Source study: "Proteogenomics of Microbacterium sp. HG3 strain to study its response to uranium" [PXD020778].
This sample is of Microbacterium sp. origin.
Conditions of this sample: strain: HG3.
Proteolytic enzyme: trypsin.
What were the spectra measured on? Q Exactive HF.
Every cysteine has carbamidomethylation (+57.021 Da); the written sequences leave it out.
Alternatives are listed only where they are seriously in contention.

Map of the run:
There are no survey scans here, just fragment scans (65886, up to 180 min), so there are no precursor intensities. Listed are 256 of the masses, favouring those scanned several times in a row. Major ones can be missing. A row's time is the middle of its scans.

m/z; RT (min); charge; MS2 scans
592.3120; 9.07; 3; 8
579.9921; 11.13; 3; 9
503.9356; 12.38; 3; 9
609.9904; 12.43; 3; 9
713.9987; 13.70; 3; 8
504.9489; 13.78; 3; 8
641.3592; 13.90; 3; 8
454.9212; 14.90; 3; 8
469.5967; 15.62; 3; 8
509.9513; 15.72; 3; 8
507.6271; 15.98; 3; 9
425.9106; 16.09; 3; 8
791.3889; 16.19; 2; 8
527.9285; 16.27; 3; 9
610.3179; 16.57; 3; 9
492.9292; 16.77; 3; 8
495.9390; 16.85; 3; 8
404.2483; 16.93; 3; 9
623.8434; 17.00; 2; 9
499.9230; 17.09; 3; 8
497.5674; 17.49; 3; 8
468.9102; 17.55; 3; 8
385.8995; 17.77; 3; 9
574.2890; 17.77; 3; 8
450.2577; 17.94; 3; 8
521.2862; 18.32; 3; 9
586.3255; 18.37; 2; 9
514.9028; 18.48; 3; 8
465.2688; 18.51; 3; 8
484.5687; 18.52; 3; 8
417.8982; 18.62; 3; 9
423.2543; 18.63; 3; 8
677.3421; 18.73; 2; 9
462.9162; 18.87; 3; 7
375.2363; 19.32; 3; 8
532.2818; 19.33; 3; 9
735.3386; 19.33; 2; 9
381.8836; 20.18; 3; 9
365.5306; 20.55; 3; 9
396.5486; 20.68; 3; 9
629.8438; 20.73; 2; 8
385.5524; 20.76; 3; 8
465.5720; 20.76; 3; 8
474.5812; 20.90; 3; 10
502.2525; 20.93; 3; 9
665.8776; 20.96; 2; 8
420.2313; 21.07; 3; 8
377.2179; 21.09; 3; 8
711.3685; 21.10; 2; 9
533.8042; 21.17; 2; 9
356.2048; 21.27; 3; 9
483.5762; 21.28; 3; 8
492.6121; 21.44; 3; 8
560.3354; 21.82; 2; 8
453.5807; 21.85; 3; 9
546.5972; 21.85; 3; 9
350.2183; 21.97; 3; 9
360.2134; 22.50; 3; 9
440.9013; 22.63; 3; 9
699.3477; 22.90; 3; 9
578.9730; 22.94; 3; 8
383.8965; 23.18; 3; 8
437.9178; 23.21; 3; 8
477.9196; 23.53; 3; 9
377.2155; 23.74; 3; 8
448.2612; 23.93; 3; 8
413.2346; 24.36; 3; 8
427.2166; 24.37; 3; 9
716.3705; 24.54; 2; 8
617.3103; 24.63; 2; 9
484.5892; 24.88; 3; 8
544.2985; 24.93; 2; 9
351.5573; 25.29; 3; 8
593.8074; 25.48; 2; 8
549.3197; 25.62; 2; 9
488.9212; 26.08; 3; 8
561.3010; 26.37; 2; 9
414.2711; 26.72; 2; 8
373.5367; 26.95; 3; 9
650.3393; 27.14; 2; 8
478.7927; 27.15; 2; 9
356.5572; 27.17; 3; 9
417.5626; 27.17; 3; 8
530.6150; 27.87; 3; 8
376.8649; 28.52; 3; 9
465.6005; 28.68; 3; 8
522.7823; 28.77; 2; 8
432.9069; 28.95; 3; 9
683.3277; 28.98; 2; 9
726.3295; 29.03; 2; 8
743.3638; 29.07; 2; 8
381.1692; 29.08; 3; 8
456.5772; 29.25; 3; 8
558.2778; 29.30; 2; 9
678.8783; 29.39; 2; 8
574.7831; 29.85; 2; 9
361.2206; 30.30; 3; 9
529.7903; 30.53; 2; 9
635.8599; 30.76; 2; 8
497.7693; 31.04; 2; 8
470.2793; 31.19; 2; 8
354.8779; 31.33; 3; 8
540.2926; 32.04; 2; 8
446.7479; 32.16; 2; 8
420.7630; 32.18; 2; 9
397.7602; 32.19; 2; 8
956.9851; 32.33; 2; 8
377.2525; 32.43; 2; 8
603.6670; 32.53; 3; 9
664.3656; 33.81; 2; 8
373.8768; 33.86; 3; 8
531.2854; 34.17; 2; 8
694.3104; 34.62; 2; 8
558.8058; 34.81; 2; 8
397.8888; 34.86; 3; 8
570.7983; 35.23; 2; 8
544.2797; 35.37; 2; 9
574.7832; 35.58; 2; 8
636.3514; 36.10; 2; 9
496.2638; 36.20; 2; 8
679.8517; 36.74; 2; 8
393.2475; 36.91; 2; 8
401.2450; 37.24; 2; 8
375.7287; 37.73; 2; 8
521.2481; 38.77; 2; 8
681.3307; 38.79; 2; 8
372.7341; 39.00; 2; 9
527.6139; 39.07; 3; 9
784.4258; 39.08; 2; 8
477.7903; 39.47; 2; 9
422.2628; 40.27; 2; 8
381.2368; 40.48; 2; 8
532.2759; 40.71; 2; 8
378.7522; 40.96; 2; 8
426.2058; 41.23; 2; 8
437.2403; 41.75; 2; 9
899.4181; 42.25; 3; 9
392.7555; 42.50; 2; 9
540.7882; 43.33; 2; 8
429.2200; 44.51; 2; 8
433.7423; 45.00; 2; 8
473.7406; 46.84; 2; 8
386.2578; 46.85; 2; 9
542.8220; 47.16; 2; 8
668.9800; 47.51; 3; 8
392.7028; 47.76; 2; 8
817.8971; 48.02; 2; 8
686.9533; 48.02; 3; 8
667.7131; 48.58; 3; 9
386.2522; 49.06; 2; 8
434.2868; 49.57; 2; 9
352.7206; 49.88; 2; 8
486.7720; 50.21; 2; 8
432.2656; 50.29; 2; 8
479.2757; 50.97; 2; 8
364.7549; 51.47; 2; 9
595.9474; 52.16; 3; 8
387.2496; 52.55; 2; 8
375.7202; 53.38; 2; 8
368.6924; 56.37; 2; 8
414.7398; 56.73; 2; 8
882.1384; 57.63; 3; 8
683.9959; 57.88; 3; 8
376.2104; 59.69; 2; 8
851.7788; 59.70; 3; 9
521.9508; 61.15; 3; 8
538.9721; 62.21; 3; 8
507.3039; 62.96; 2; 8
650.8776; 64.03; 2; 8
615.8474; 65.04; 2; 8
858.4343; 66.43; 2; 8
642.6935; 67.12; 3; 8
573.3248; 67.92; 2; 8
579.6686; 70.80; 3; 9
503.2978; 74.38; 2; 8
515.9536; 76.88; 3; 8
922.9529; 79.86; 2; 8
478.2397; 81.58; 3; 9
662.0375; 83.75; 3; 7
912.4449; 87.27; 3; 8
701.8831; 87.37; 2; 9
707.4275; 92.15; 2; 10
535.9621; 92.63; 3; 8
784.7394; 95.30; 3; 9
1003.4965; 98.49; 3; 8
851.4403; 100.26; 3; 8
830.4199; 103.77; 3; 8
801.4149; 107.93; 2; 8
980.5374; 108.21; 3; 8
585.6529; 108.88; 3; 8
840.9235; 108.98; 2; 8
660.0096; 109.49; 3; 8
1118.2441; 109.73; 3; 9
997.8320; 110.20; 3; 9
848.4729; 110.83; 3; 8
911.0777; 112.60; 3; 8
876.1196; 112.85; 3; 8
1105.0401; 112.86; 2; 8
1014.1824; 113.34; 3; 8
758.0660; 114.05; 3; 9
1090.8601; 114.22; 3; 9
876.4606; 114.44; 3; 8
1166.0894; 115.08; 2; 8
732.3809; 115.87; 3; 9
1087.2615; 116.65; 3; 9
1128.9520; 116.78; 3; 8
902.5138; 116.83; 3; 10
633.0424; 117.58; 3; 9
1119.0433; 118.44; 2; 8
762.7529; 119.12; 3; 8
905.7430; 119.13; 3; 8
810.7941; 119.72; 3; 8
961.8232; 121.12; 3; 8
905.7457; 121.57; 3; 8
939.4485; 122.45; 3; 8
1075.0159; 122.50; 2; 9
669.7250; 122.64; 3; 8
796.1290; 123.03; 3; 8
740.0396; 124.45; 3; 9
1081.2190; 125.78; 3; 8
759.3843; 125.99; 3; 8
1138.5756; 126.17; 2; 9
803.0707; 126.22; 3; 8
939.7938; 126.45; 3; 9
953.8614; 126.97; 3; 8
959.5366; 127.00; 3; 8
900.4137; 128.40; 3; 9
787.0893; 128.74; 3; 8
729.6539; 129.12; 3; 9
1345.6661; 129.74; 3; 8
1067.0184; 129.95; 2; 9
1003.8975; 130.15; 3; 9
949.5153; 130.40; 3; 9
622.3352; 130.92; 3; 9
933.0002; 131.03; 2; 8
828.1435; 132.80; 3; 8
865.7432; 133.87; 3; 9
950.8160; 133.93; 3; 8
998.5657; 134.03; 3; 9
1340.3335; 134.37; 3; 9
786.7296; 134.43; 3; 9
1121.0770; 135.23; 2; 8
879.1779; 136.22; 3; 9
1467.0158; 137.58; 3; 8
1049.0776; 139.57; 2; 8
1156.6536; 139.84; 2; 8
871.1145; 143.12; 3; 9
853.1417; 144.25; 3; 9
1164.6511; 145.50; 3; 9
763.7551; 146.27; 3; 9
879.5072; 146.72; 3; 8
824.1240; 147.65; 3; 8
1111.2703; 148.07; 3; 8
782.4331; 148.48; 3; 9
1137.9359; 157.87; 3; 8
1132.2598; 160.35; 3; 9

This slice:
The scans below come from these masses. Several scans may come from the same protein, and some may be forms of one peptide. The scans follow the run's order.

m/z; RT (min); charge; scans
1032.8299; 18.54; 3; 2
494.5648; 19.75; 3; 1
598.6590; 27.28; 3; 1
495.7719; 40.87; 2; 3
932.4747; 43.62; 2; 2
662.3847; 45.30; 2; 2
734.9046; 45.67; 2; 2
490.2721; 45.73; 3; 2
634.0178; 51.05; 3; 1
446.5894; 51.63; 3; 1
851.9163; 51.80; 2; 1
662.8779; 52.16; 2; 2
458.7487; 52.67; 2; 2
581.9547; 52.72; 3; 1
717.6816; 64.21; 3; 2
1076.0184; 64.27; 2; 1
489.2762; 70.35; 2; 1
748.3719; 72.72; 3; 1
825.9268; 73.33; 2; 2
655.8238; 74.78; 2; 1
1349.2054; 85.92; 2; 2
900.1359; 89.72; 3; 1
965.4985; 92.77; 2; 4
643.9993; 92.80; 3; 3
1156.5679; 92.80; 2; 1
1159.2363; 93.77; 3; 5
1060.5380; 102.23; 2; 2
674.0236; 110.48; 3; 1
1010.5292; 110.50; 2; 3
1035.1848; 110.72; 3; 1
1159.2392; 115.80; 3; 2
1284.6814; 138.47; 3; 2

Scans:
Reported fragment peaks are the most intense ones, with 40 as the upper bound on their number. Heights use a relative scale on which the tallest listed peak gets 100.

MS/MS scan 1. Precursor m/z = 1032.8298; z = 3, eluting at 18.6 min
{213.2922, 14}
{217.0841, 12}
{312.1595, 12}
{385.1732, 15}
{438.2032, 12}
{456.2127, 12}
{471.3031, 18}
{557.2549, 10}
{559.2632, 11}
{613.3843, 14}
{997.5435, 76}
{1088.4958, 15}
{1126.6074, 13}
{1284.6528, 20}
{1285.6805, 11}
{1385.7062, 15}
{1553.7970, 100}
Interpreted peaks: 471.3031 is y4; 613.3843 is y6; 997.5435 is y10; 1126.6074 is y11; 1284.6528 is y13; 1385.7062 is y14; 1553.7970 is y16; 559.2632 is b5; 1088.4958 is b10; 312.1595 is b3-H2O; 217.0841 is internal SE; 385.1732 is internal PASE; 456.2127 is internal PASEA; 557.2549 is internal PATSAE
Peptide: LSETQNEQSAPASEAPATSAEPTGEAAPARK
Conf.: 0.90

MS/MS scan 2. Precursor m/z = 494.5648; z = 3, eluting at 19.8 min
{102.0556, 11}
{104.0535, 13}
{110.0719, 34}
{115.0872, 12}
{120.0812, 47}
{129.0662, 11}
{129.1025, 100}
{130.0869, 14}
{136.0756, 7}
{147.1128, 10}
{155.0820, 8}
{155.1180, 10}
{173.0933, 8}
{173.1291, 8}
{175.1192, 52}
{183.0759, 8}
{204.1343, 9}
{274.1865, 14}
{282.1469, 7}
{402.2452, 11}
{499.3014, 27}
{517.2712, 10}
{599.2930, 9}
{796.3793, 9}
Interpreted peaks: no assignments
Peptide: not identified

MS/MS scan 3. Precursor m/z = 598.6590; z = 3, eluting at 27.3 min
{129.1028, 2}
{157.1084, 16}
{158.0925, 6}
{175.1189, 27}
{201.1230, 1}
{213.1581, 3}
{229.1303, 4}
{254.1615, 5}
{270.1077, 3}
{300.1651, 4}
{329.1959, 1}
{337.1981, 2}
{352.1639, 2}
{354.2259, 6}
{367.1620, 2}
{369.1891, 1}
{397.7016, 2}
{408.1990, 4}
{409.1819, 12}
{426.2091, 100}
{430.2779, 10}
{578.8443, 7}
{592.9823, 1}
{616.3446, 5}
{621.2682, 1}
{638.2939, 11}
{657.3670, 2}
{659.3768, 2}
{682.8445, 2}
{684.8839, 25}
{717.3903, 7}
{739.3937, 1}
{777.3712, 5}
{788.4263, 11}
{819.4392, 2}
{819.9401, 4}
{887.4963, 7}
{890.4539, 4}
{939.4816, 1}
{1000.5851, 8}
Interpreted peaks: 175.1189 is y1; 430.2779 is y4; 616.3446 is y6; 717.3903 is y7; 788.4263 is y8; 887.4963 is y9; 1000.5851 is y10; 578.8443 is y11++; 684.8839 is y13++; 819.4392 is y16++; 254.1615 is b2; 426.2091 is b4; 638.2939 is b6; 397.7016 is b7++; 682.8445 is b13++; 739.3937 is b14++; 157.1084 is y1-H2O; 158.0925 is y1-NH3; 229.1303 is y2-NH3; 300.1651 is y3-NH3; 408.1990 is b4-H2O; 409.1819 is b4-NH3; 621.2682 is b6-NH3; 777.3712 is b7-NH3; 890.4539 is b8-NH3; 592.9823 is parent-NH3+++; 213.1581 is internal IV; 270.1077 is internal PGD; 367.1620 is internal PGDP; 369.1891 is internal PDR; 819.9401 is y16++ iso1
Peptide: RPGDPDRIVATGELAAR
Conf.: 0.99
Protein: UDP-glucose 4-epimerase (MLI01_29230, A0A4Y4B8C2, Microbacterium maritypicum)

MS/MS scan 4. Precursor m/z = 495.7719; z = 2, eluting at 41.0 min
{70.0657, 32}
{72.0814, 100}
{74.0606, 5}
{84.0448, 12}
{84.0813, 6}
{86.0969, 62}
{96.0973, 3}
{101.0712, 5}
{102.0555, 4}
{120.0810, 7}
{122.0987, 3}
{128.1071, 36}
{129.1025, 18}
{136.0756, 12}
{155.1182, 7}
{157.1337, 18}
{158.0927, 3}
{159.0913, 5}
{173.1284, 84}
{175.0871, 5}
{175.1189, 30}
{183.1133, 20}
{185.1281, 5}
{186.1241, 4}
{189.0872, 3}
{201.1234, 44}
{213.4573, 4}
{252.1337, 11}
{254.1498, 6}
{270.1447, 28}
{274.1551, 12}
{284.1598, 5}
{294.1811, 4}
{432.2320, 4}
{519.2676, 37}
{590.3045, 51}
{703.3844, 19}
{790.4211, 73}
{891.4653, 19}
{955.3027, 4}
Interpreted peaks: 175.1189 is y1; 432.2320 is y3; 519.2676 is y4; 590.3045 is y5; 703.3844 is y6; 790.4211 is y7; 891.4653 is y8; 201.1234 is b2; 158.0927 is y1-NH3; 183.1133 is b2-H2O; 270.1447 is b3-H2O; 173.1284 is a2; 157.1337 is internal LA-CO; 185.1281 is internal LA; 189.0872 is internal TS; 72.0814 is immonium V; 74.0606 is immonium T; 86.0969 is immonium L/I; 159.0913 is immonium W
Peptide: VTSLASAWR
Conf.: 0.99

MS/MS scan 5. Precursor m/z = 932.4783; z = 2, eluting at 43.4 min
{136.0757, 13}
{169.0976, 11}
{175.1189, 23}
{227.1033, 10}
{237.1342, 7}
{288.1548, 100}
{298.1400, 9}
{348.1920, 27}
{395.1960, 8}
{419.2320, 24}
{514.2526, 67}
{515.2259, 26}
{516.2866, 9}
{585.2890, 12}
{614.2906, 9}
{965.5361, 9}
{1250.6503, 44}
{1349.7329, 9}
Interpreted peaks: 175.1189 is y1; 516.2866 is y5; 965.5361 is y10; 1250.6503 is y13; 1349.7329 is y14; 515.2259 is b4; 614.2906 is b5; 136.0757 is immonium Y
Peptide: DYVHVGDIAAAHVAAAQR
Conf.: 0.90
Protein: UDP-glucose 4-epimerase (MLI01_29230, A0A4Y4B8C2, Microbacterium maritypicum)

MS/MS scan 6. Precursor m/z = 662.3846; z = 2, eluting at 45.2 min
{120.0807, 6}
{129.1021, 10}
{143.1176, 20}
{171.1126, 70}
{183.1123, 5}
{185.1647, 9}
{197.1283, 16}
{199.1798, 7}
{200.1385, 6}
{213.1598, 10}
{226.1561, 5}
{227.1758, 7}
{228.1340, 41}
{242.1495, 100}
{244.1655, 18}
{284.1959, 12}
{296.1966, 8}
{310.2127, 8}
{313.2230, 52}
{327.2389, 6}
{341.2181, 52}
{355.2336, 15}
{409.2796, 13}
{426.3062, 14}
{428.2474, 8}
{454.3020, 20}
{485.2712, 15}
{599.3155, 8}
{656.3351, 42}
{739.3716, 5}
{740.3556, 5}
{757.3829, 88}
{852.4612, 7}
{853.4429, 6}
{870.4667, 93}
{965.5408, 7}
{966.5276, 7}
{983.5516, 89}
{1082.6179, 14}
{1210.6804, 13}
Interpreted peaks: 244.1655 is y2; 428.2474 is y4; 485.2712 is y5; 599.3155 is y6; 656.3351 is y7; 757.3829 is y8; 870.4667 is y9; 983.5516 is y10; 1082.6179 is y11; 1210.6804 is y13; 171.1126 is b2; 242.1495 is b3; 341.2181 is b4; 454.3020 is b5; 129.1021 is y1-H2O; 226.1561 is y2-H2O; 739.3716 is y8-H2O; 740.3556 is y8-NH3; 852.4612 is y9-H2O; 853.4429 is y9-NH3; 965.5408 is y10-H2O; 966.5276 is y10-NH3; 143.1176 is a2; 313.2230 is a4; 426.3062 is a5; 185.1647 is internal VL-CO; 199.1798 is internal LL-CO; 213.1598 is internal VL; 227.1758 is internal LL; 228.1340 is internal GAV; 284.1959 is internal AVL
Peptide: IGAVLLTGNGPSPK
Conf.: 0.99
Protein: 1,4-dihydroxy-2-naphthoyl-CoA synthase (NMQ05_03820, A0ACD4B834, Microbacterium maritypicum)

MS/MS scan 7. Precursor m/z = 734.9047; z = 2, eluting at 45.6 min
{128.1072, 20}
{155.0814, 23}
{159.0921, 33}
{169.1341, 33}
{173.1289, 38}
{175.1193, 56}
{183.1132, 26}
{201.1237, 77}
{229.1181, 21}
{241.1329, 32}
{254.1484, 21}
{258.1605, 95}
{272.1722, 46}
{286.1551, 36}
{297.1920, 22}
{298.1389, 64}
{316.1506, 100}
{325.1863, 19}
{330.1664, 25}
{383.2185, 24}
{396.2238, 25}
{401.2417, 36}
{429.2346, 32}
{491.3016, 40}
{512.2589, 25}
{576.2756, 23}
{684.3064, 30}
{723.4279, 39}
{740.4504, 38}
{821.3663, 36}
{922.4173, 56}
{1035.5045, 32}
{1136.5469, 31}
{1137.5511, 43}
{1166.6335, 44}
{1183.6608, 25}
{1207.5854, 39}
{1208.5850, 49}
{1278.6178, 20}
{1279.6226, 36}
Interpreted peaks: 175.1193 is y1; 272.1722 is y2; 740.4504 is y7; 491.3016 is y9++; 1183.6608 is y11; 286.1551 is b2; 723.4279 is y7-NH3; 1166.6335 is y11-NH3; 258.1605 is a2; 159.0921 is immonium W
Peptide: WVSDQIGAIARPR
Conf.: 0.90
Probably mixed in: VTDIVAAGPVAATLTHGDEHAR, charge 3, m/z 734.38; its peaks: 201.1237 is b2; 316.1506 is b3; 383.2185 is y3; 429.2346 is b4; 512.2589 is y4; 684.3064 is y6; 821.3663 is y7; 922.4173 is y8; 1035.5045 is y9; 1136.5469 is y10; 1207.5854 is y11; 1278.6178 is y12

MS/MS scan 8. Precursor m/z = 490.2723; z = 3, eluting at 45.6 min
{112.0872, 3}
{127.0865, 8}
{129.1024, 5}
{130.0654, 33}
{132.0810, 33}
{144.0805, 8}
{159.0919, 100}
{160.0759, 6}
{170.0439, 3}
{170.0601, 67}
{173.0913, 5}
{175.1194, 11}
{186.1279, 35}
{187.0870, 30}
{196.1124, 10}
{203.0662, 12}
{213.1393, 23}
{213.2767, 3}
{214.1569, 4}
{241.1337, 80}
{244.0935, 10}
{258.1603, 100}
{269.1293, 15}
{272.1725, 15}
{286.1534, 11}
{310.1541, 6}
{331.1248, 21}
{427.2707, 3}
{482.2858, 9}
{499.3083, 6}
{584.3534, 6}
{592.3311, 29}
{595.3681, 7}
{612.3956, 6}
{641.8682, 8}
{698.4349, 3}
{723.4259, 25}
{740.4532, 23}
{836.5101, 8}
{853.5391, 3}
Same neutral mass as scan 7, at another charge and at about the same time. Recurring here: that scan's b2, y1, y2 and y7.
Interpreted peaks: 175.1194 is y1; 272.1725 is y2; 499.3083 is y4; 612.3956 is y5; 740.4532 is y7; 853.5391 is y8; 427.2707 is y8++; 592.3311 is y11++; 641.8682 is y12++; 286.1534 is b2; 482.2858 is y4-NH3; 595.3681 is y5-NH3; 723.4259 is y7-NH3; 836.5101 is y8-NH3; 258.1603 is a2; 203.0662 is internal SD; 244.0935 is internal DQ; 331.1248 is internal SDQ; 112.0872 is immonium R-NH3; 159.0919 is immonium W
Peptide: WVSDQIGAIARPR
Conf.: 0.99

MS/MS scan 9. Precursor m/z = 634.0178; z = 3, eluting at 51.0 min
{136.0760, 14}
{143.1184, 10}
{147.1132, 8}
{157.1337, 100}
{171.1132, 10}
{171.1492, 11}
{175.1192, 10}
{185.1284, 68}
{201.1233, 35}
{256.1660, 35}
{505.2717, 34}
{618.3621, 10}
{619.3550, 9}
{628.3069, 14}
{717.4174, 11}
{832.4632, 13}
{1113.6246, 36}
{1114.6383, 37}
Interpreted peaks: 175.1192 is y1; 505.2717 is y5; 618.3621 is y6; 717.4174 is y7; 832.4632 is y8; 1113.6246 is y11; 185.1284 is b2; 256.1660 is b3; 157.1337 is a2; 143.1184 is internal LG-CO; 171.1132 is internal LG; 201.1233 is internal LS
Peptide: ALALSGHHPAIDVLGSVSR
Conf.: 0.90
Protein: FliI/YscN family ATPase (F6W70_14050, A0AAD3ZYC3, Microbacterium maritypicum)

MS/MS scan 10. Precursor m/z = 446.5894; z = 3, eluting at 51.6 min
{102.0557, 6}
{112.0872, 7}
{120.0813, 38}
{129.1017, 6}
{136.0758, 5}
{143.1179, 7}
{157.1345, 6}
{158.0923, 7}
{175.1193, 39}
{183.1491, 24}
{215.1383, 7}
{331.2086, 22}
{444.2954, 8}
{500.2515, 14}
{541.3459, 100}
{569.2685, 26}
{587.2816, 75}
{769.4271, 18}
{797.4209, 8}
Interpreted peaks: 175.1193 is y1; 331.2086 is y3; 444.2954 is y4; 541.3459 is y5; 500.2515 is b4; 587.2816 is b5; 797.4209 is b7; 158.0923 is y1-NH3; 569.2685 is b5-H2O; 769.4271 is a7; 112.0872 is immonium R-NH3
Peptide: DRIDSPLPLGVR
Conf.: 0.99
Protein: FliI/YscN family ATPase (F6W70_14050, A0AAD3ZYC3, Microbacterium maritypicum)

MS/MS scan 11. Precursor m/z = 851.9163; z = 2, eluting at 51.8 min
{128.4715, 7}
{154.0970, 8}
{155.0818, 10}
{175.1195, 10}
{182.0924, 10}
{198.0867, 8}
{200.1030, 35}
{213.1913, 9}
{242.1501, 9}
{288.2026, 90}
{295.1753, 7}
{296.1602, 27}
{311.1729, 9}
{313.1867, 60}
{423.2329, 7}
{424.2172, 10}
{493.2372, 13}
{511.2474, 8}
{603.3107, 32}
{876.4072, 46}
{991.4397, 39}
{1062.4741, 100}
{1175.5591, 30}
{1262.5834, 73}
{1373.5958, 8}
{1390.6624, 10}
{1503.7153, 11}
Interpreted peaks: 175.1195 is y1; 288.2026 is y2; 603.3107 is y5; 876.4072 is y8; 991.4397 is y9; 1062.4741 is y10; 1175.5591 is y11; 1262.5834 is y12; 1390.6624 is y13; 1503.7153 is y14; 200.1030 is b2; 313.1867 is b3; 1373.5958 is y13-NH3; 182.0924 is b2-H2O; 295.1753 is b3-H2O; 296.1602 is b3-NH3; 423.2329 is b4-H2O; 424.2172 is b4-NH3; 511.2474 is b5-NH3; 242.1501 is internal LQ
Peptide: QALQSIADGTDAEDLR
Conf.: 0.99
Protein: MotA/TolQ/ExbB proton channel family protein (NMQ05_04955, A0ACD4B979, Microbacterium maritypicum)

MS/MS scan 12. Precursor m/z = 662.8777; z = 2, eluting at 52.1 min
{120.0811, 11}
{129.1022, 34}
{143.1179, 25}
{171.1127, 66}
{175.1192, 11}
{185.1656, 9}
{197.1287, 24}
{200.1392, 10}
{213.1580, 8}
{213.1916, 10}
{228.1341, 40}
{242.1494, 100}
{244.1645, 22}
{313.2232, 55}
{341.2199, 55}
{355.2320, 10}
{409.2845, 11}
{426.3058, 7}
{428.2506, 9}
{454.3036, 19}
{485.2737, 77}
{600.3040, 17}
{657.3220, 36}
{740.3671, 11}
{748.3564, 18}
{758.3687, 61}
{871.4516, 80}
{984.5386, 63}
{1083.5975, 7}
Relative to scan 6, the neutral mass is about 0.99 Da heavier. The peaks in common include scan 6's b2, b3, b4, b5, y2, y4 and y5. Moved by the same mass: scan 6's y6 to 600.3040, y7 to 657.3220, y8 to 758.3687, y9 to 871.4516, y10 to 984.5386.
Interpreted peaks: 244.1645 is y2; 428.2506 is y4; 485.2737 is y5; 600.3040 is y6; 657.3220 is y7; 758.3687 is y8; 871.4516 is y9; 984.5386 is y10; 1083.5975 is y11; 171.1127 is b2; 242.1494 is b3; 341.2199 is b4; 454.3036 is b5; 129.1022 is y1-H2O; 740.3671 is y8-H2O; 143.1179 is a2; 313.2232 is a4; 426.3058 is a5; 185.1656 is internal VL-CO; 213.1580 is internal VL; 228.1341 is internal GAV
Peptide: IGAVLLTGN[Deamidated]GPSPK
Conf.: 0.99
Protein: 1,4-dihydroxy-2-naphthoyl-CoA synthase (NMQ05_03820, A0ACD4B834, Microbacterium maritypicum)

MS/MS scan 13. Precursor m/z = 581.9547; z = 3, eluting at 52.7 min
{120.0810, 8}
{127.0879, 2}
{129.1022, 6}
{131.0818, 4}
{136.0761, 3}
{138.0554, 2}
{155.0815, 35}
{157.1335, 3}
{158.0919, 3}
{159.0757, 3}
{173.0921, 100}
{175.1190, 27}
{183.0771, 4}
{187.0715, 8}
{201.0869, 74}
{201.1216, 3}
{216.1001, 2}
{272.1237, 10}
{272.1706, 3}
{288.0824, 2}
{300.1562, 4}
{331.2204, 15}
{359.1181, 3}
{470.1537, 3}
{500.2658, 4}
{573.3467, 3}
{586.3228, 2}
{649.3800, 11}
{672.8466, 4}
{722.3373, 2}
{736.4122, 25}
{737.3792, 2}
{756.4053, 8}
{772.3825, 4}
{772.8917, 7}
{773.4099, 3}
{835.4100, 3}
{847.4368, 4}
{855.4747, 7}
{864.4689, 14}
Interpreted peaks: 175.1190 is y1; 331.2204 is y2; 573.3467 is y4; 586.3228 is y10++; 772.3825 is y14++; 201.0869 is b2; 272.1237 is b3; 158.0919 is y1-NH3; 756.4053 is y6-NH3; 855.4747 is y7-NH3; 183.0771 is b2-H2O; 173.0921 is a2; 159.0757 is internal EG-CO; 187.0715 is internal EG; 288.0824 is internal GDD; 300.1562 is internal DAI; 359.1181 is internal GDDA
Peptide: AEAEGDDAIVAEIERR
Conf.: 0.90

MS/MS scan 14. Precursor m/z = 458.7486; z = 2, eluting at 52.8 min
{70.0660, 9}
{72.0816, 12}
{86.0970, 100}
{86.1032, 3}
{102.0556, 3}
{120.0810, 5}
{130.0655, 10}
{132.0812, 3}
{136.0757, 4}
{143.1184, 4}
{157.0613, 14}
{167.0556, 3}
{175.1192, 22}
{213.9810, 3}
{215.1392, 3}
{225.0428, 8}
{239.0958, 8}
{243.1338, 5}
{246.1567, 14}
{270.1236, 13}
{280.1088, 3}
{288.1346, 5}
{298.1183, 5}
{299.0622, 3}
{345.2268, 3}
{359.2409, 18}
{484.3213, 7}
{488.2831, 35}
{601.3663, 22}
Interpreted peaks: 175.1192 is y1; 246.1567 is y2; 359.2409 is y3; 488.2831 is y4; 601.3663 is y5; 298.1183 is b2-H2O; 102.0556 is a1; 288.1346 is a2; 215.1392 is internal IE-CO; 243.1338 is internal IE; 86.0970 is immonium L/I
Peptide: EWIEIAR
Conf.: 0.99
Protein: Oxidoreductase (mocA, A0A4Y4B1R4, Microbacterium maritypicum)

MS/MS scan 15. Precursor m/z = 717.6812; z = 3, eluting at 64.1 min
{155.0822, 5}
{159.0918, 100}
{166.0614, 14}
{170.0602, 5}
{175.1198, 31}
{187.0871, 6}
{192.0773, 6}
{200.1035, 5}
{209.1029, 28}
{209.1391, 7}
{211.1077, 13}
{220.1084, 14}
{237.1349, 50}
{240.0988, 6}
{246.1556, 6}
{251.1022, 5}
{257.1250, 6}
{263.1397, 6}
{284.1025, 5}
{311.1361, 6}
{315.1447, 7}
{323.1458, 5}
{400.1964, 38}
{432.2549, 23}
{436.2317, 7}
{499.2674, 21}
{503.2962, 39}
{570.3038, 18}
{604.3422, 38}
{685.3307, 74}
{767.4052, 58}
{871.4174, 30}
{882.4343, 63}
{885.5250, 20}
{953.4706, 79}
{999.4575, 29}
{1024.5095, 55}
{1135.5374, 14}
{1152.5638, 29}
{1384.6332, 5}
Interpreted peaks: 175.1198 is y1; 246.1556 is y2; 432.2549 is y4; 503.2962 is y5; 604.3422 is y6; 767.4052 is y7; 882.4343 is y8; 953.4706 is y9; 1024.5095 is y10; 1152.5638 is y11; 237.1349 is b2; 400.1964 is b3; 499.2674 is b4; 570.3038 is b5; 685.3307 is b6; 871.4174 is b7; 999.4575 is b8; 1384.6332 is b12; 1135.5374 is y11-NH3; 209.1391 is a2; 200.1035 is internal QA; 257.1250 is internal QQ; 263.1397 is internal YV; 315.1447 is internal WQ; 159.0918 is immonium W
Peptide: VHYVADWQQAADYTASVAR
Conf.: 0.99

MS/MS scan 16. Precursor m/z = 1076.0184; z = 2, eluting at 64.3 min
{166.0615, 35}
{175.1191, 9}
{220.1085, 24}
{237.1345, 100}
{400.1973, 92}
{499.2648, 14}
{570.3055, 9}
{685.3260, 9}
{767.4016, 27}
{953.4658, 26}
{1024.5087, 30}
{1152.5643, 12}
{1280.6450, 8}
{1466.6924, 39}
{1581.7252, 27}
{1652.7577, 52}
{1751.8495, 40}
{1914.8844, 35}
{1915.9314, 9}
Same neutral mass as scan 15, in a different charge state and at about the same time. Shared peaks include scan 15's b4, b5, b6, y1, y7, y9, y10 and y11.
Interpreted peaks: 175.1191 is y1; 767.4016 is y7; 953.4658 is y9; 1024.5087 is y10; 1152.5643 is y11; 1466.6924 is y13; 1581.7252 is y14; 1652.7577 is y15; 1751.8495 is y16; 1914.8844 is y17; 237.1345 is b2; 400.1973 is b3; 499.2648 is b4; 570.3055 is b5; 685.3260 is b6
Peptide: VHYVADWQQAADYTASVAR
Conf.: 0.99

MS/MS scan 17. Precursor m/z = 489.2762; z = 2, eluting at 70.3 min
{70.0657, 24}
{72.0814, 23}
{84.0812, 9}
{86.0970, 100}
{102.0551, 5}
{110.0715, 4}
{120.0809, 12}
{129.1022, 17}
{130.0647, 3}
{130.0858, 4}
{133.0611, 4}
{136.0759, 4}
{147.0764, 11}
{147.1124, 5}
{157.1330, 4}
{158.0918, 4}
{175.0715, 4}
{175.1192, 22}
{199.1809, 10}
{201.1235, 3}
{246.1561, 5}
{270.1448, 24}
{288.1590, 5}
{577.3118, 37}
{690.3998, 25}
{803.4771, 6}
Interpreted peaks: 175.1192 is y1; 246.1561 is y2; 577.3118 is y5; 690.3998 is y6; 803.4771 is y7; 175.0715 is b2; 288.1590 is b3; 158.0918 is y1-NH3; 270.1448 is b3-H2O; 147.0764 is a2; 201.1235 is internal SL; 86.0970 is immonium L/I
Peptide: SSLLSMIAR
Conf.: 0.99
Protein: FliI/YscN family ATPase (F6W70_14050, A0AAD3ZYC3, Microbacterium maritypicum)

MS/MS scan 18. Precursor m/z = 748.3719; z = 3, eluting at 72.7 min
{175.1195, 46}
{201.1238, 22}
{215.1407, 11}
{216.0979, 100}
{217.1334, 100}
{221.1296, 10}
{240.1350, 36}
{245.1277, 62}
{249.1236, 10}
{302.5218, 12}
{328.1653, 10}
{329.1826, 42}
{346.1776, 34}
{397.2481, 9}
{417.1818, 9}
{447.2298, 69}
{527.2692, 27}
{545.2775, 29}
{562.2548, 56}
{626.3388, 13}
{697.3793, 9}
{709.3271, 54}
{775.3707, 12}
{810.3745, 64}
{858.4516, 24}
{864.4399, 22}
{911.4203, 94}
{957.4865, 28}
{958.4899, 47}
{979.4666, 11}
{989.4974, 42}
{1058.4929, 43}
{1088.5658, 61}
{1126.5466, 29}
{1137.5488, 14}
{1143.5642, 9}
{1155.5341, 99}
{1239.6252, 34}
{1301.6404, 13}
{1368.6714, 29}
Interpreted peaks: 175.1195 is y1; 346.1776 is y3; 447.2298 is y4; 562.2548 is y5; 709.3271 is y6; 810.3745 is y7; 911.4203 is y8; 1058.4929 is y9; 1155.5341 is y10; 201.1238 is b2; 858.4516 is b8; 989.4974 is b9; 1088.5658 is b10; 1137.5488 is y10-H2O; 397.2481 is b4-H2O; 215.1407 is internal LT; 217.1334 is internal PF-CO; 221.1296 is internal FT-CO; 245.1277 is internal PF; 249.1236 is internal FT; 417.1818 is internal GEMV
Peptide: ISLTEKGEMVPFTTFDTNGR
Conf.: 0.99
Probably mixed in: TNLLGSEILGTANPYAVGGTHR, charge 3, m/z 747.72; its peaks: 216.0979 is b2; 329.1826 is b3; 527.2692 is y5; 626.3388 is y6; 957.4865 is y9

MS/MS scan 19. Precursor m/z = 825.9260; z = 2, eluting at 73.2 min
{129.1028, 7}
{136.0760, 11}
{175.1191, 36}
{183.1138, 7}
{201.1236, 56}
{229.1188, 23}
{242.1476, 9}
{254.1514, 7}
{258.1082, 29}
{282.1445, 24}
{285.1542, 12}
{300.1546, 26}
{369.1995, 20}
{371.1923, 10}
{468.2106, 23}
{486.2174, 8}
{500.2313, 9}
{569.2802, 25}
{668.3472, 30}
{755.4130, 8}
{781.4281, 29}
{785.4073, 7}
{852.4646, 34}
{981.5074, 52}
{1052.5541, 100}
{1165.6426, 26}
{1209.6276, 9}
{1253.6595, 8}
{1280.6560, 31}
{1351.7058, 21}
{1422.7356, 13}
Interpreted peaks: 175.1191 is y1; 369.1995 is y3; 569.2802 is y5; 668.3472 is y6; 781.4281 is y7; 852.4646 is y8; 981.5074 is y9; 1052.5541 is y10; 1165.6426 is y11; 1280.6560 is y12; 1351.7058 is y13; 1422.7356 is y14; 229.1188 is b2; 300.1546 is b3; 371.1923 is b4; 486.2174 is b5; 282.1445 is b3-H2O; 468.2106 is b5-H2O; 201.1236 is a2; 242.1476 is internal VAA; 258.1082 is internal AAD
Peptide: EVAADIAEAIVAEGHR
Conf.: 0.99
Protein: Aminopeptidase P family protein (F6W70_16780, A0AAD3X220, Microbacterium maritypicum)

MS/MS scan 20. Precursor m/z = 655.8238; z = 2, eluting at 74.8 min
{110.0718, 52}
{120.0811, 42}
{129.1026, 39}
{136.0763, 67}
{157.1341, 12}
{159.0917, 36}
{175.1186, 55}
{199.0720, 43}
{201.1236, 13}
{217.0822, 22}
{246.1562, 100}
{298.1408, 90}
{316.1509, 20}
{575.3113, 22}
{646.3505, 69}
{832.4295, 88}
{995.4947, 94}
Interpreted peaks: 175.1186 is y1; 246.1562 is y2; 575.3113 is y5; 646.3505 is y6; 832.4295 is y7; 995.4947 is y8; 217.0822 is b2; 316.1509 is b3; 199.0720 is b2-H2O; 298.1408 is b3-H2O; 201.1236 is internal TV; 136.0763 is immonium Y; 159.0917 is immonium W
Peptide: DTVYWALTDAR
Conf.: 0.99
Protein: Helicase XPB/Ssl2 N-terminal domain-containing protein (F6W70_04035, A0AAD3X5P6, Microbacterium maritypicum)

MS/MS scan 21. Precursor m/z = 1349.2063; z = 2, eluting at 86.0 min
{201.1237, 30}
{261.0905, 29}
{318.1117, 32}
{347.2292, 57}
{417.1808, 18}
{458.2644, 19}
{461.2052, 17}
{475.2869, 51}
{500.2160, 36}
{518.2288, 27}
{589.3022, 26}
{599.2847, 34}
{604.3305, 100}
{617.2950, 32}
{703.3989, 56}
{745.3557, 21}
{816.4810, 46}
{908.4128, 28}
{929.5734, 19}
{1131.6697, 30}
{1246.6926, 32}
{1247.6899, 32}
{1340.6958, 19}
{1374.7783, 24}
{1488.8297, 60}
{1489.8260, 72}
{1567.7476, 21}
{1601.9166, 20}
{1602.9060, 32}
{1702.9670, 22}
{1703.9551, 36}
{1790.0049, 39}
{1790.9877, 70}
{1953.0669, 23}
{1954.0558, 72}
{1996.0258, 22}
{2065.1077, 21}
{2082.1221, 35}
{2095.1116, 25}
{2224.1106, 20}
Interpreted peaks: 347.2292 is y3; 475.2869 is y4; 604.3305 is y5; 703.3989 is y6; 816.4810 is y7; 929.5734 is y8; 1131.6697 is y10; 1246.6926 is y11; 1374.7783 is y12; 1488.8297 is y13; 1601.9166 is y14; 1702.9670 is y15; 1790.0049 is y16; 1953.0669 is y17; 201.1237 is b2; 461.2052 is b4; 518.2288 is b5; 617.2950 is b6; 745.3557 is b7; 908.4128 is b8; 458.2644 is y4-NH3; 500.2160 is b5-H2O; 599.2847 is b6-H2O; 589.3022 is a6; 1340.6958 is parent-NH3++; 261.0905 is internal ME; 318.1117 is internal MEG; 417.1808 is internal MEGV; 1247.6899 is y11 iso1; 1489.8260 is y13 iso1
Peptide: SIMEGVQYSTINKDTTLLVEQSIK
Conf.: 0.99

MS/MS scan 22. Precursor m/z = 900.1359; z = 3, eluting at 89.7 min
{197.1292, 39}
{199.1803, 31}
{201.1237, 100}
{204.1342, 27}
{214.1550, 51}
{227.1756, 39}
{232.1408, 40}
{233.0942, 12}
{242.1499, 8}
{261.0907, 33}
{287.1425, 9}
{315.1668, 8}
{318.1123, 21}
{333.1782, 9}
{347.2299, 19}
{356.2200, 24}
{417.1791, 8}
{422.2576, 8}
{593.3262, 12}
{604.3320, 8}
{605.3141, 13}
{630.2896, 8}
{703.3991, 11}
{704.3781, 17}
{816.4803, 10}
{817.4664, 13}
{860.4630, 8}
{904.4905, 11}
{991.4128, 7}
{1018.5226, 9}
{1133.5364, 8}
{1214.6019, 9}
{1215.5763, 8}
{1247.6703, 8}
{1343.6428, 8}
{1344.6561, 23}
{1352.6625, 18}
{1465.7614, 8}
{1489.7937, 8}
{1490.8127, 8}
Relative to scan 21, the neutral mass is about 0.99 Da heavier. The peaks in common include scan 21's b2 and y3. Moved by the same mass: that scan's y5 to 605.3141, y6 to 704.3781, y7 to 817.4664, y11 to 1247.6703, y13 to 1489.7937.
Interpreted peaks: 347.2299 is y3; 605.3141 is y5; 704.3781 is y6; 817.4664 is y7; 1247.6703 is y11; 1489.7937 is y13; 201.1237 is b2; 318.1123 is internal MEG; 417.1791 is internal MEGV
Peptide: SIMEGVQYSTINKDTTLLVEQ[Deamidated]SIK
Conf.: 0.85

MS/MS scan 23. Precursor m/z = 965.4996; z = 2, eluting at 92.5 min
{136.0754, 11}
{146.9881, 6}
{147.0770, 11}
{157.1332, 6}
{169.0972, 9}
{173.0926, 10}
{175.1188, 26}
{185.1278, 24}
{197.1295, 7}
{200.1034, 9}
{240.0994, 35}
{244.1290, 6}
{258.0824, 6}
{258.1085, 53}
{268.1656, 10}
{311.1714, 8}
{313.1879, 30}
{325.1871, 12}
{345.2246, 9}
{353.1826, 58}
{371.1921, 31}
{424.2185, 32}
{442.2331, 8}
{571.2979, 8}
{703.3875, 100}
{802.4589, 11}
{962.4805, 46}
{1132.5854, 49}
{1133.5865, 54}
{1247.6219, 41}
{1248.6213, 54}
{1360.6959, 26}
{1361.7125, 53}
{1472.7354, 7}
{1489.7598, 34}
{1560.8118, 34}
Interpreted peaks: 175.1188 is y1; 345.2246 is y3; 703.3875 is y7; 802.4589 is y8; 962.4805 is y9; 1132.5854 is y11; 1247.6219 is y12; 1360.6959 is y13; 258.1085 is b2; 371.1921 is b3; 442.2331 is b4; 240.0994 is b2-H2O; 353.1826 is b3-H2O; 424.2185 is b4-H2O; 157.1332 is internal LA-CO; 185.1278 is internal LA; 197.1295 is internal VP; 200.1034 is internal AQ; 311.1714 is internal VPGG; 313.1879 is internal QLA; 1133.5865 is y11 iso1; 1248.6213 is y12 iso1
Peptide: EQLAQLDGICVPGGFGIR
Conf.: 0.99

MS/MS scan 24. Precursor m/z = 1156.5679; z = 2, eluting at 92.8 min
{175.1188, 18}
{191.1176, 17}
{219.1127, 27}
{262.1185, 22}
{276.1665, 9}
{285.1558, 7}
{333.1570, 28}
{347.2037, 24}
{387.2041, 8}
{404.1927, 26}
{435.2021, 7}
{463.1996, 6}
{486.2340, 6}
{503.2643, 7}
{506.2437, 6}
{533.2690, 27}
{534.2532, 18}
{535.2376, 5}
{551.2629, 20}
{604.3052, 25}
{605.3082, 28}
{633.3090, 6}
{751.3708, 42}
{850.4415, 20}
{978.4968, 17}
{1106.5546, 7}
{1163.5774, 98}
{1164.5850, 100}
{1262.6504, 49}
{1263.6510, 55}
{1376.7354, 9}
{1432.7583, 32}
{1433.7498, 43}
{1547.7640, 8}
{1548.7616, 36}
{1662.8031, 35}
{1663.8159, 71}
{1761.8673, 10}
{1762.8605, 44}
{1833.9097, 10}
Interpreted peaks: 175.1188 is y1; 276.1665 is y2; 347.2037 is y3; 533.2690 is y5; 604.3052 is y6; 751.3708 is y7; 850.4415 is y8; 978.4968 is y9; 1106.5546 is y10; 1163.5774 is y11; 1262.6504 is y12; 1432.7583 is y14; 1547.7640 is y15; 1662.8031 is y16; 1761.8673 is y17; 219.1127 is b2; 551.2629 is b5; 463.1996 is b4-NH3; 633.3090 is b6-NH3; 1762.8605 is b17-NH3; 191.1176 is a2; 262.1185 is internal FN; 285.1558 is internal NAV; 333.1570 is internal AFN; 404.1927 is internal AFNA; 503.2643 is internal QQVF; 1164.5850 is y11 iso1; 1263.6510 is y12 iso1; 1433.7498 is y14 iso1
Peptide: FAFNAVDDGLVGQQVFAGEATR
Conf.: 0.99
Protein: 1,4-dihydroxy-2-naphthoyl-CoA synthase (NMQ05_03820, A0ACD4B834, Microbacterium maritypicum)

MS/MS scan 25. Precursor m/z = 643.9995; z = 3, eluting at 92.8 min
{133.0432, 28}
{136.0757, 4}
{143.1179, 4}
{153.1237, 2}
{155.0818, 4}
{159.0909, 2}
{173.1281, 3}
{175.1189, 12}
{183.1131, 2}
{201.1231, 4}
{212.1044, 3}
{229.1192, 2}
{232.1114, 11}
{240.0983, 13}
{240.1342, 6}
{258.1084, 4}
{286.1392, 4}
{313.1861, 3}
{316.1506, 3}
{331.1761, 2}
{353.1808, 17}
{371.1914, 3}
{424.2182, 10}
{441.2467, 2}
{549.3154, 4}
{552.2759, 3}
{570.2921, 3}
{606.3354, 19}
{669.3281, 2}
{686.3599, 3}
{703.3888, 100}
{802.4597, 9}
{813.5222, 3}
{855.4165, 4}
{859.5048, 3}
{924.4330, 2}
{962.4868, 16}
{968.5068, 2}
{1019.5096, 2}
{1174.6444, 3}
Same neutral mass as scan 23, in a different charge state and at about the same time. Recurring here: scan 23's b2, b3, y1, y7, y8 and y9.
Interpreted peaks: 175.1189 is y1; 549.3154 is y5; 606.3354 is y6; 703.3888 is y7; 802.4597 is y8; 962.4868 is y9; 258.1084 is b2; 371.1914 is b3; 570.2921 is b5; 855.4165 is b8; 968.5068 is b9; 686.3599 is y7-NH3; 240.0983 is b2-H2O; 353.1808 is b3-H2O; 424.2182 is b4-H2O; 552.2759 is b5-H2O; 155.0818 is internal PG; 201.1231 is internal LD-CO; 212.1044 is internal PGG; 229.1192 is internal LD; 286.1392 is internal LDG; 313.1861 is internal QLA; 441.2467 is internal QLAQ; 133.0432 is immonium C(cam)
Peptide: EQLAQLDGICVPGGFGIR
Conf.: 0.99

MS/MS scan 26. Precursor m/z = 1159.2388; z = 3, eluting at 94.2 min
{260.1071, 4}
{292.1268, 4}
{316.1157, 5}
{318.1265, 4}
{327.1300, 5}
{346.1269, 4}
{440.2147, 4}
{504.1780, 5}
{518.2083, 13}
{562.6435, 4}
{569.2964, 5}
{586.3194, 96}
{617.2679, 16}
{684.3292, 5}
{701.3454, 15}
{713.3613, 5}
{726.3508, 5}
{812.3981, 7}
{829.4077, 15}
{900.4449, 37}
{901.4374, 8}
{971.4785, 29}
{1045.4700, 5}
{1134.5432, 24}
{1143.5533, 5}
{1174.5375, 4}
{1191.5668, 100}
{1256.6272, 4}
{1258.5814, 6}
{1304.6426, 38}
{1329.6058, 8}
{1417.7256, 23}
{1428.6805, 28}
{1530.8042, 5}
Interpreted peaks: 586.3194 is y5; 701.3454 is y6; 829.4077 is y7; 900.4449 is y8; 971.4785 is y9; 1134.5432 is y10; 1191.5668 is y11; 1304.6426 is y12; 1417.7256 is y13; 1530.8042 is y14; 260.1071 is b2; 504.1780 is b4; 617.2679 is b5; 1143.5533 is b10; 1258.5814 is b11; 1329.6058 is b12; 1428.6805 is b13; 569.2964 is y5-NH3; 684.3292 is y6-NH3; 1174.5375 is y11-NH3; 292.1268 is internal GYA; 316.1157 is internal DEA; 327.1300 is internal PDN; 346.1269 is internal TDE; 440.2147 is internal PDNL
Peptide: CVEDLKNGQVDAVTTDEAILIGYAAQDPDNLK
Conf.: 0.99

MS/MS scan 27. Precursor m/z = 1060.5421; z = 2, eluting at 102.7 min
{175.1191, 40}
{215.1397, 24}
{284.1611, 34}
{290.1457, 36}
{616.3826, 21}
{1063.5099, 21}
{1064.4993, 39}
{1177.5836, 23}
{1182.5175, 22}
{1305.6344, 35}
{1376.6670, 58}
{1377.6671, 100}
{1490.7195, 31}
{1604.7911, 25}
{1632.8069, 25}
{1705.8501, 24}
Interpreted peaks: 175.1191 is y1; 290.1457 is y2; 1064.4993 is y10; 1177.5836 is y11; 1377.6671 is y13; 1490.7195 is y14; 1604.7911 is y15; 1705.8501 is y16; 284.1611 is b3-H2O; 215.1397 is internal TL
Peptide: STLITNIAELTTN[Deamidated]VATADDR
Conf.: 0.70
Alternatives: STLITN[Deamidated]IAELTTNVATADDR, probability 0.05

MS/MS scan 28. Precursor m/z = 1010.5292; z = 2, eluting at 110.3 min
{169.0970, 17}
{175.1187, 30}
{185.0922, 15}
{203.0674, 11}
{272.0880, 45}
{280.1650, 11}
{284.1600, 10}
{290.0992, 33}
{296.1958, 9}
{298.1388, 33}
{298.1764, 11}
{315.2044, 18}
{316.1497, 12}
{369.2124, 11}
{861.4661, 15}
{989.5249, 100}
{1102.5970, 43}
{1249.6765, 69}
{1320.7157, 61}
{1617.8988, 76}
Interpreted peaks: 175.1187 is y1; 861.4661 is y9; 989.5249 is y11; 1249.6765 is y13; 1320.7157 is y14; 1617.8988 is y17; 203.0674 is b2; 290.0992 is b3; 272.0880 is b3-H2O; 185.0922 is internal PS; 280.1650 is internal SLP-H2O; 298.1388 is internal DSL-H2O; 298.1764 is internal SLP; 316.1497 is internal DSL; 369.2124 is internal PSLA
Peptide: SDSLPSLAFLGAGSMGGAILR
Conf.: 0.90

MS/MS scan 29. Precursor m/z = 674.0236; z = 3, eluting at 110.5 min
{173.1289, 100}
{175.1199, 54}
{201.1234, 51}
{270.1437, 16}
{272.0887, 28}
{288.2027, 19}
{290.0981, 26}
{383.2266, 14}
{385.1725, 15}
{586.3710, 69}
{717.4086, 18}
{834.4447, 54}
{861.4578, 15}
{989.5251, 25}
The same neutral mass as scan 28, in a different charge state and at about the same time. Shared peaks include that scan's b3, y1, y9 and y11.
Interpreted peaks: 175.1199 is y1; 288.2027 is y2; 586.3710 is y6; 717.4086 is y7; 861.4578 is y9; 989.5251 is y11; 290.0981 is b3; 272.0887 is b3-H2O; 385.1725 is b4-H2O; 173.1289 is internal SL-CO; 201.1234 is internal SL
Peptide: SDSLPSLAFLGAGSMGGAILR
Conf.: 0.90

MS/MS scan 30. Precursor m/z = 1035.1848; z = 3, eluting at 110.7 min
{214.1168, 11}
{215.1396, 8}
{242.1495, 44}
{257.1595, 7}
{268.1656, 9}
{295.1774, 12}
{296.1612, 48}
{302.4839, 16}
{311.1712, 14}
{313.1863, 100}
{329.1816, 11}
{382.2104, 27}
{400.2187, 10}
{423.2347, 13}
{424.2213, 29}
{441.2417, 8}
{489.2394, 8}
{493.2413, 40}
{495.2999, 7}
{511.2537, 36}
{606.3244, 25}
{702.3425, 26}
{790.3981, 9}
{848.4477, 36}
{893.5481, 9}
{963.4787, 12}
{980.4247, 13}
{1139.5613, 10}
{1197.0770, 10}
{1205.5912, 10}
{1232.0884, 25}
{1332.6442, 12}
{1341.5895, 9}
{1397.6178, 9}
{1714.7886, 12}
Interpreted peaks: 606.3244 is y6; 848.4477 is y8; 963.4787 is y9; 1205.5912 is y11; 1232.0884 is y23++; 313.1863 is b3; 441.2417 is b4; 295.1774 is b3-H2O; 296.1612 is b3-NH3; 423.2347 is b4-H2O; 424.2213 is b4-NH3; 511.2537 is b5-NH3; 1397.6178 is b14-H2O; 215.1396 is internal TL; 242.1495 is internal LQ; 311.1712 is internal LQS-H2O; 329.1816 is internal LQS; 400.2187 is internal ALQS
Peptide: QALQSIADGTDAEDLRTLLEDELTSTAAR
Conf.: 0.90
Protein: MotA/TolQ/ExbB proton channel family protein (NMQ05_04955, A0ACD4B979, Microbacterium maritypicum)

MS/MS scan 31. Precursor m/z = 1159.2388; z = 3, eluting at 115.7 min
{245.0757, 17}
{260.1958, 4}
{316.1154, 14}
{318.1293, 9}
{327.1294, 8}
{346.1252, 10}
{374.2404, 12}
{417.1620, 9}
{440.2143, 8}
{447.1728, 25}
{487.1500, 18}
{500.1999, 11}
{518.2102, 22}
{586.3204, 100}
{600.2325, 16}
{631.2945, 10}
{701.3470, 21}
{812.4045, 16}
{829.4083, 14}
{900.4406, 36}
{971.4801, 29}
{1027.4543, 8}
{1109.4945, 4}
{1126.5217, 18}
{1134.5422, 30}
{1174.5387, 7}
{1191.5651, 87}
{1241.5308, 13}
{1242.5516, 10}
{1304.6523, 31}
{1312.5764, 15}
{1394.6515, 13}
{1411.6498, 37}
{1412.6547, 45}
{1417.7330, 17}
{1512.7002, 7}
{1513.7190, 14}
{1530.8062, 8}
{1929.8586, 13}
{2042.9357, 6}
The same precursor as scan 26, but 22 min later. Shared peaks include that scan's y7, y8, y9, y10, y11, y12, y13 and y14.
Interpreted peaks: 260.1958 is y2; 374.2404 is y3; 586.3204 is y5; 701.3470 is y6; 829.4083 is y7; 900.4406 is y8; 971.4801 is y9; 1134.5422 is y10; 1191.5651 is y11; 1304.6523 is y12; 1417.7330 is y13; 1530.8062 is y14; 1174.5387 is y11-NH3; 1027.4543 is b9-NH3; 1126.5217 is b10-NH3; 1312.5764 is b12-NH3; 1411.6498 is b13-NH3; 1512.7002 is b14-NH3; 245.0757 is internal ED; 316.1154 is internal DEA; 318.1293 is internal TTD; 327.1294 is internal PDN; 346.1252 is internal TDE; 417.1620 is internal TDEA; 440.2143 is internal PDNL; 447.1728 is internal TTDE; 1412.6547 is b13-NH3 iso1
Peptide: CVEDLKNGQVDAVTTDEAILIGYAAQDPDNLK
Conf.: 0.90

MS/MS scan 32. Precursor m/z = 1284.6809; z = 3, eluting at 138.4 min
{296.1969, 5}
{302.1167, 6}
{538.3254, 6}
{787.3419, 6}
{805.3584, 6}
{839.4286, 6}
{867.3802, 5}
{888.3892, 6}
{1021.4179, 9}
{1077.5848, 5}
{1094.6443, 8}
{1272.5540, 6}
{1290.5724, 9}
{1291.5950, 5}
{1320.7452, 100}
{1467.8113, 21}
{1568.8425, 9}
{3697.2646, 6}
Interpreted peaks: no assignments
Peptide: unassigned

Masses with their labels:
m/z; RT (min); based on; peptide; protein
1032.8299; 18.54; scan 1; LSETQNEQSAPASEAPATSAEPTGEAAPARK; -
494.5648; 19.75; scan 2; unassigned; -
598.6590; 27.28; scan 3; RPGDPDRIVATGELAAR; UDP-glucose 4-epimerase (A0A4Y4B8C2)
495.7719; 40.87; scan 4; VTSLASAWR; -
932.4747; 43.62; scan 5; DYVHVGDIAAAHVAAAQR; UDP-glucose 4-epimerase (A0A4Y4B8C2)
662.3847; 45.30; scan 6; IGAVLLTGNGPSPK; 1,4-dihydroxy-2-naphthoyl-CoA synthase (A0ACD4B834)
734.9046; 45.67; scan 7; WVSDQIGAIARPR; -
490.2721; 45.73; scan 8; WVSDQIGAIARPR; -
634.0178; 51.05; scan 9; ALALSGHHPAIDVLGSVSR; FliI/YscN family ATPase (A0AAD3ZYC3)
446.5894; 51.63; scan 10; DRIDSPLPLGVR; FliI/YscN family ATPase (A0AAD3ZYC3)
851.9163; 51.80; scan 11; QALQSIADGTDAEDLR; MotA/TolQ/ExbB proton channel family protein (A0ACD4B979)
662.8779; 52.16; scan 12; IGAVLLTGN[Deamidated]GPSPK; 1,4-dihydroxy-2-naphthoyl-CoA synthase (A0ACD4B834)
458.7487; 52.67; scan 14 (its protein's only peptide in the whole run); EWIEIAR; mocA (rests on one peptide)
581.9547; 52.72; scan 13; AEAEGDDAIVAEIERR; -
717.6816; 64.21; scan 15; VHYVADWQQAADYTASVAR; -
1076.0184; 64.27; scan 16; VHYVADWQQAADYTASVAR; -
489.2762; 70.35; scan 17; SSLLSMIAR; FliI/YscN family ATPase (A0AAD3ZYC3)
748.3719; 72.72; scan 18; ISLTEKGEMVPFTTFDTNGR; -
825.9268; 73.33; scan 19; EVAADIAEAIVAEGHR; Aminopeptidase P family protein (A0AAD3X220)
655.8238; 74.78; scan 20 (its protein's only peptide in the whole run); DTVYWALTDAR; Helicase XPB/Ssl2 N-terminal domain-containing protein (A0AAD3X5P6) (rests on one peptide)
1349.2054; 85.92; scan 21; SIMEGVQYSTINKDTTLLVEQSIK; -
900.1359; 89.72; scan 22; SIMEGVQYSTINKDTTLLVEQ[Deamidated]SIK; -
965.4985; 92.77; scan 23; EQLAQLDGICVPGGFGIR; -
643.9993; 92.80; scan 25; EQLAQLDGICVPGGFGIR; -
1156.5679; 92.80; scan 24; FAFNAVDDGLVGQQVFAGEATR; 1,4-dihydroxy-2-naphthoyl-CoA synthase (A0ACD4B834)
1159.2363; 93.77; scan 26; CVEDLKNGQVDAVTTDEAILIGYAAQDPDNLK; -
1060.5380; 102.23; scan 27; STLITNIAELTTN[Deamidated]VATADDR (uncertain); -
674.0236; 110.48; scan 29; SDSLPSLAFLGAGSMGGAILR; -
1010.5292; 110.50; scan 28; SDSLPSLAFLGAGSMGGAILR; -
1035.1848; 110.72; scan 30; QALQSIADGTDAEDLRTLLEDELTSTAAR; MotA/TolQ/ExbB proton channel family protein (A0ACD4B979)
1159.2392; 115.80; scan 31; CVEDLKNGQVDAVTTDEAILIGYAAQDPDNLK; -
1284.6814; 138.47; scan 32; unassigned; -

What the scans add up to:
- Scans 3 and 5: 2 peptides of UDP-glucose 4-epimerase (MLI01_29230, A0A4Y4B8C2, Microbacterium maritypicum). These scans cover residues 223-240 and 284-300 of its 326 residues.
- Scans 6, 12 and 24: 2 peptides of 1,4-dihydroxy-2-naphthoyl-CoA synthase (NMQ05_03820, A0ACD4B834, Microbacterium maritypicum). These scans cover residues 72-85 and 255-276 of its 306 residues.
- Scans 9, 10 and 17: 3 peptides of FliI/YscN family ATPase (F6W70_14050, A0AAD3ZYC3, Microbacterium maritypicum). These scans cover residues 126-137, 162-170 and 327-345 of its 431 residues.
- Scans 11 and 30: 2 peptides of MotA/TolQ/ExbB proton channel family protein (NMQ05_04955, A0ACD4B979, Microbacterium maritypicum). These scans cover residues 110-138 of its 269 residues.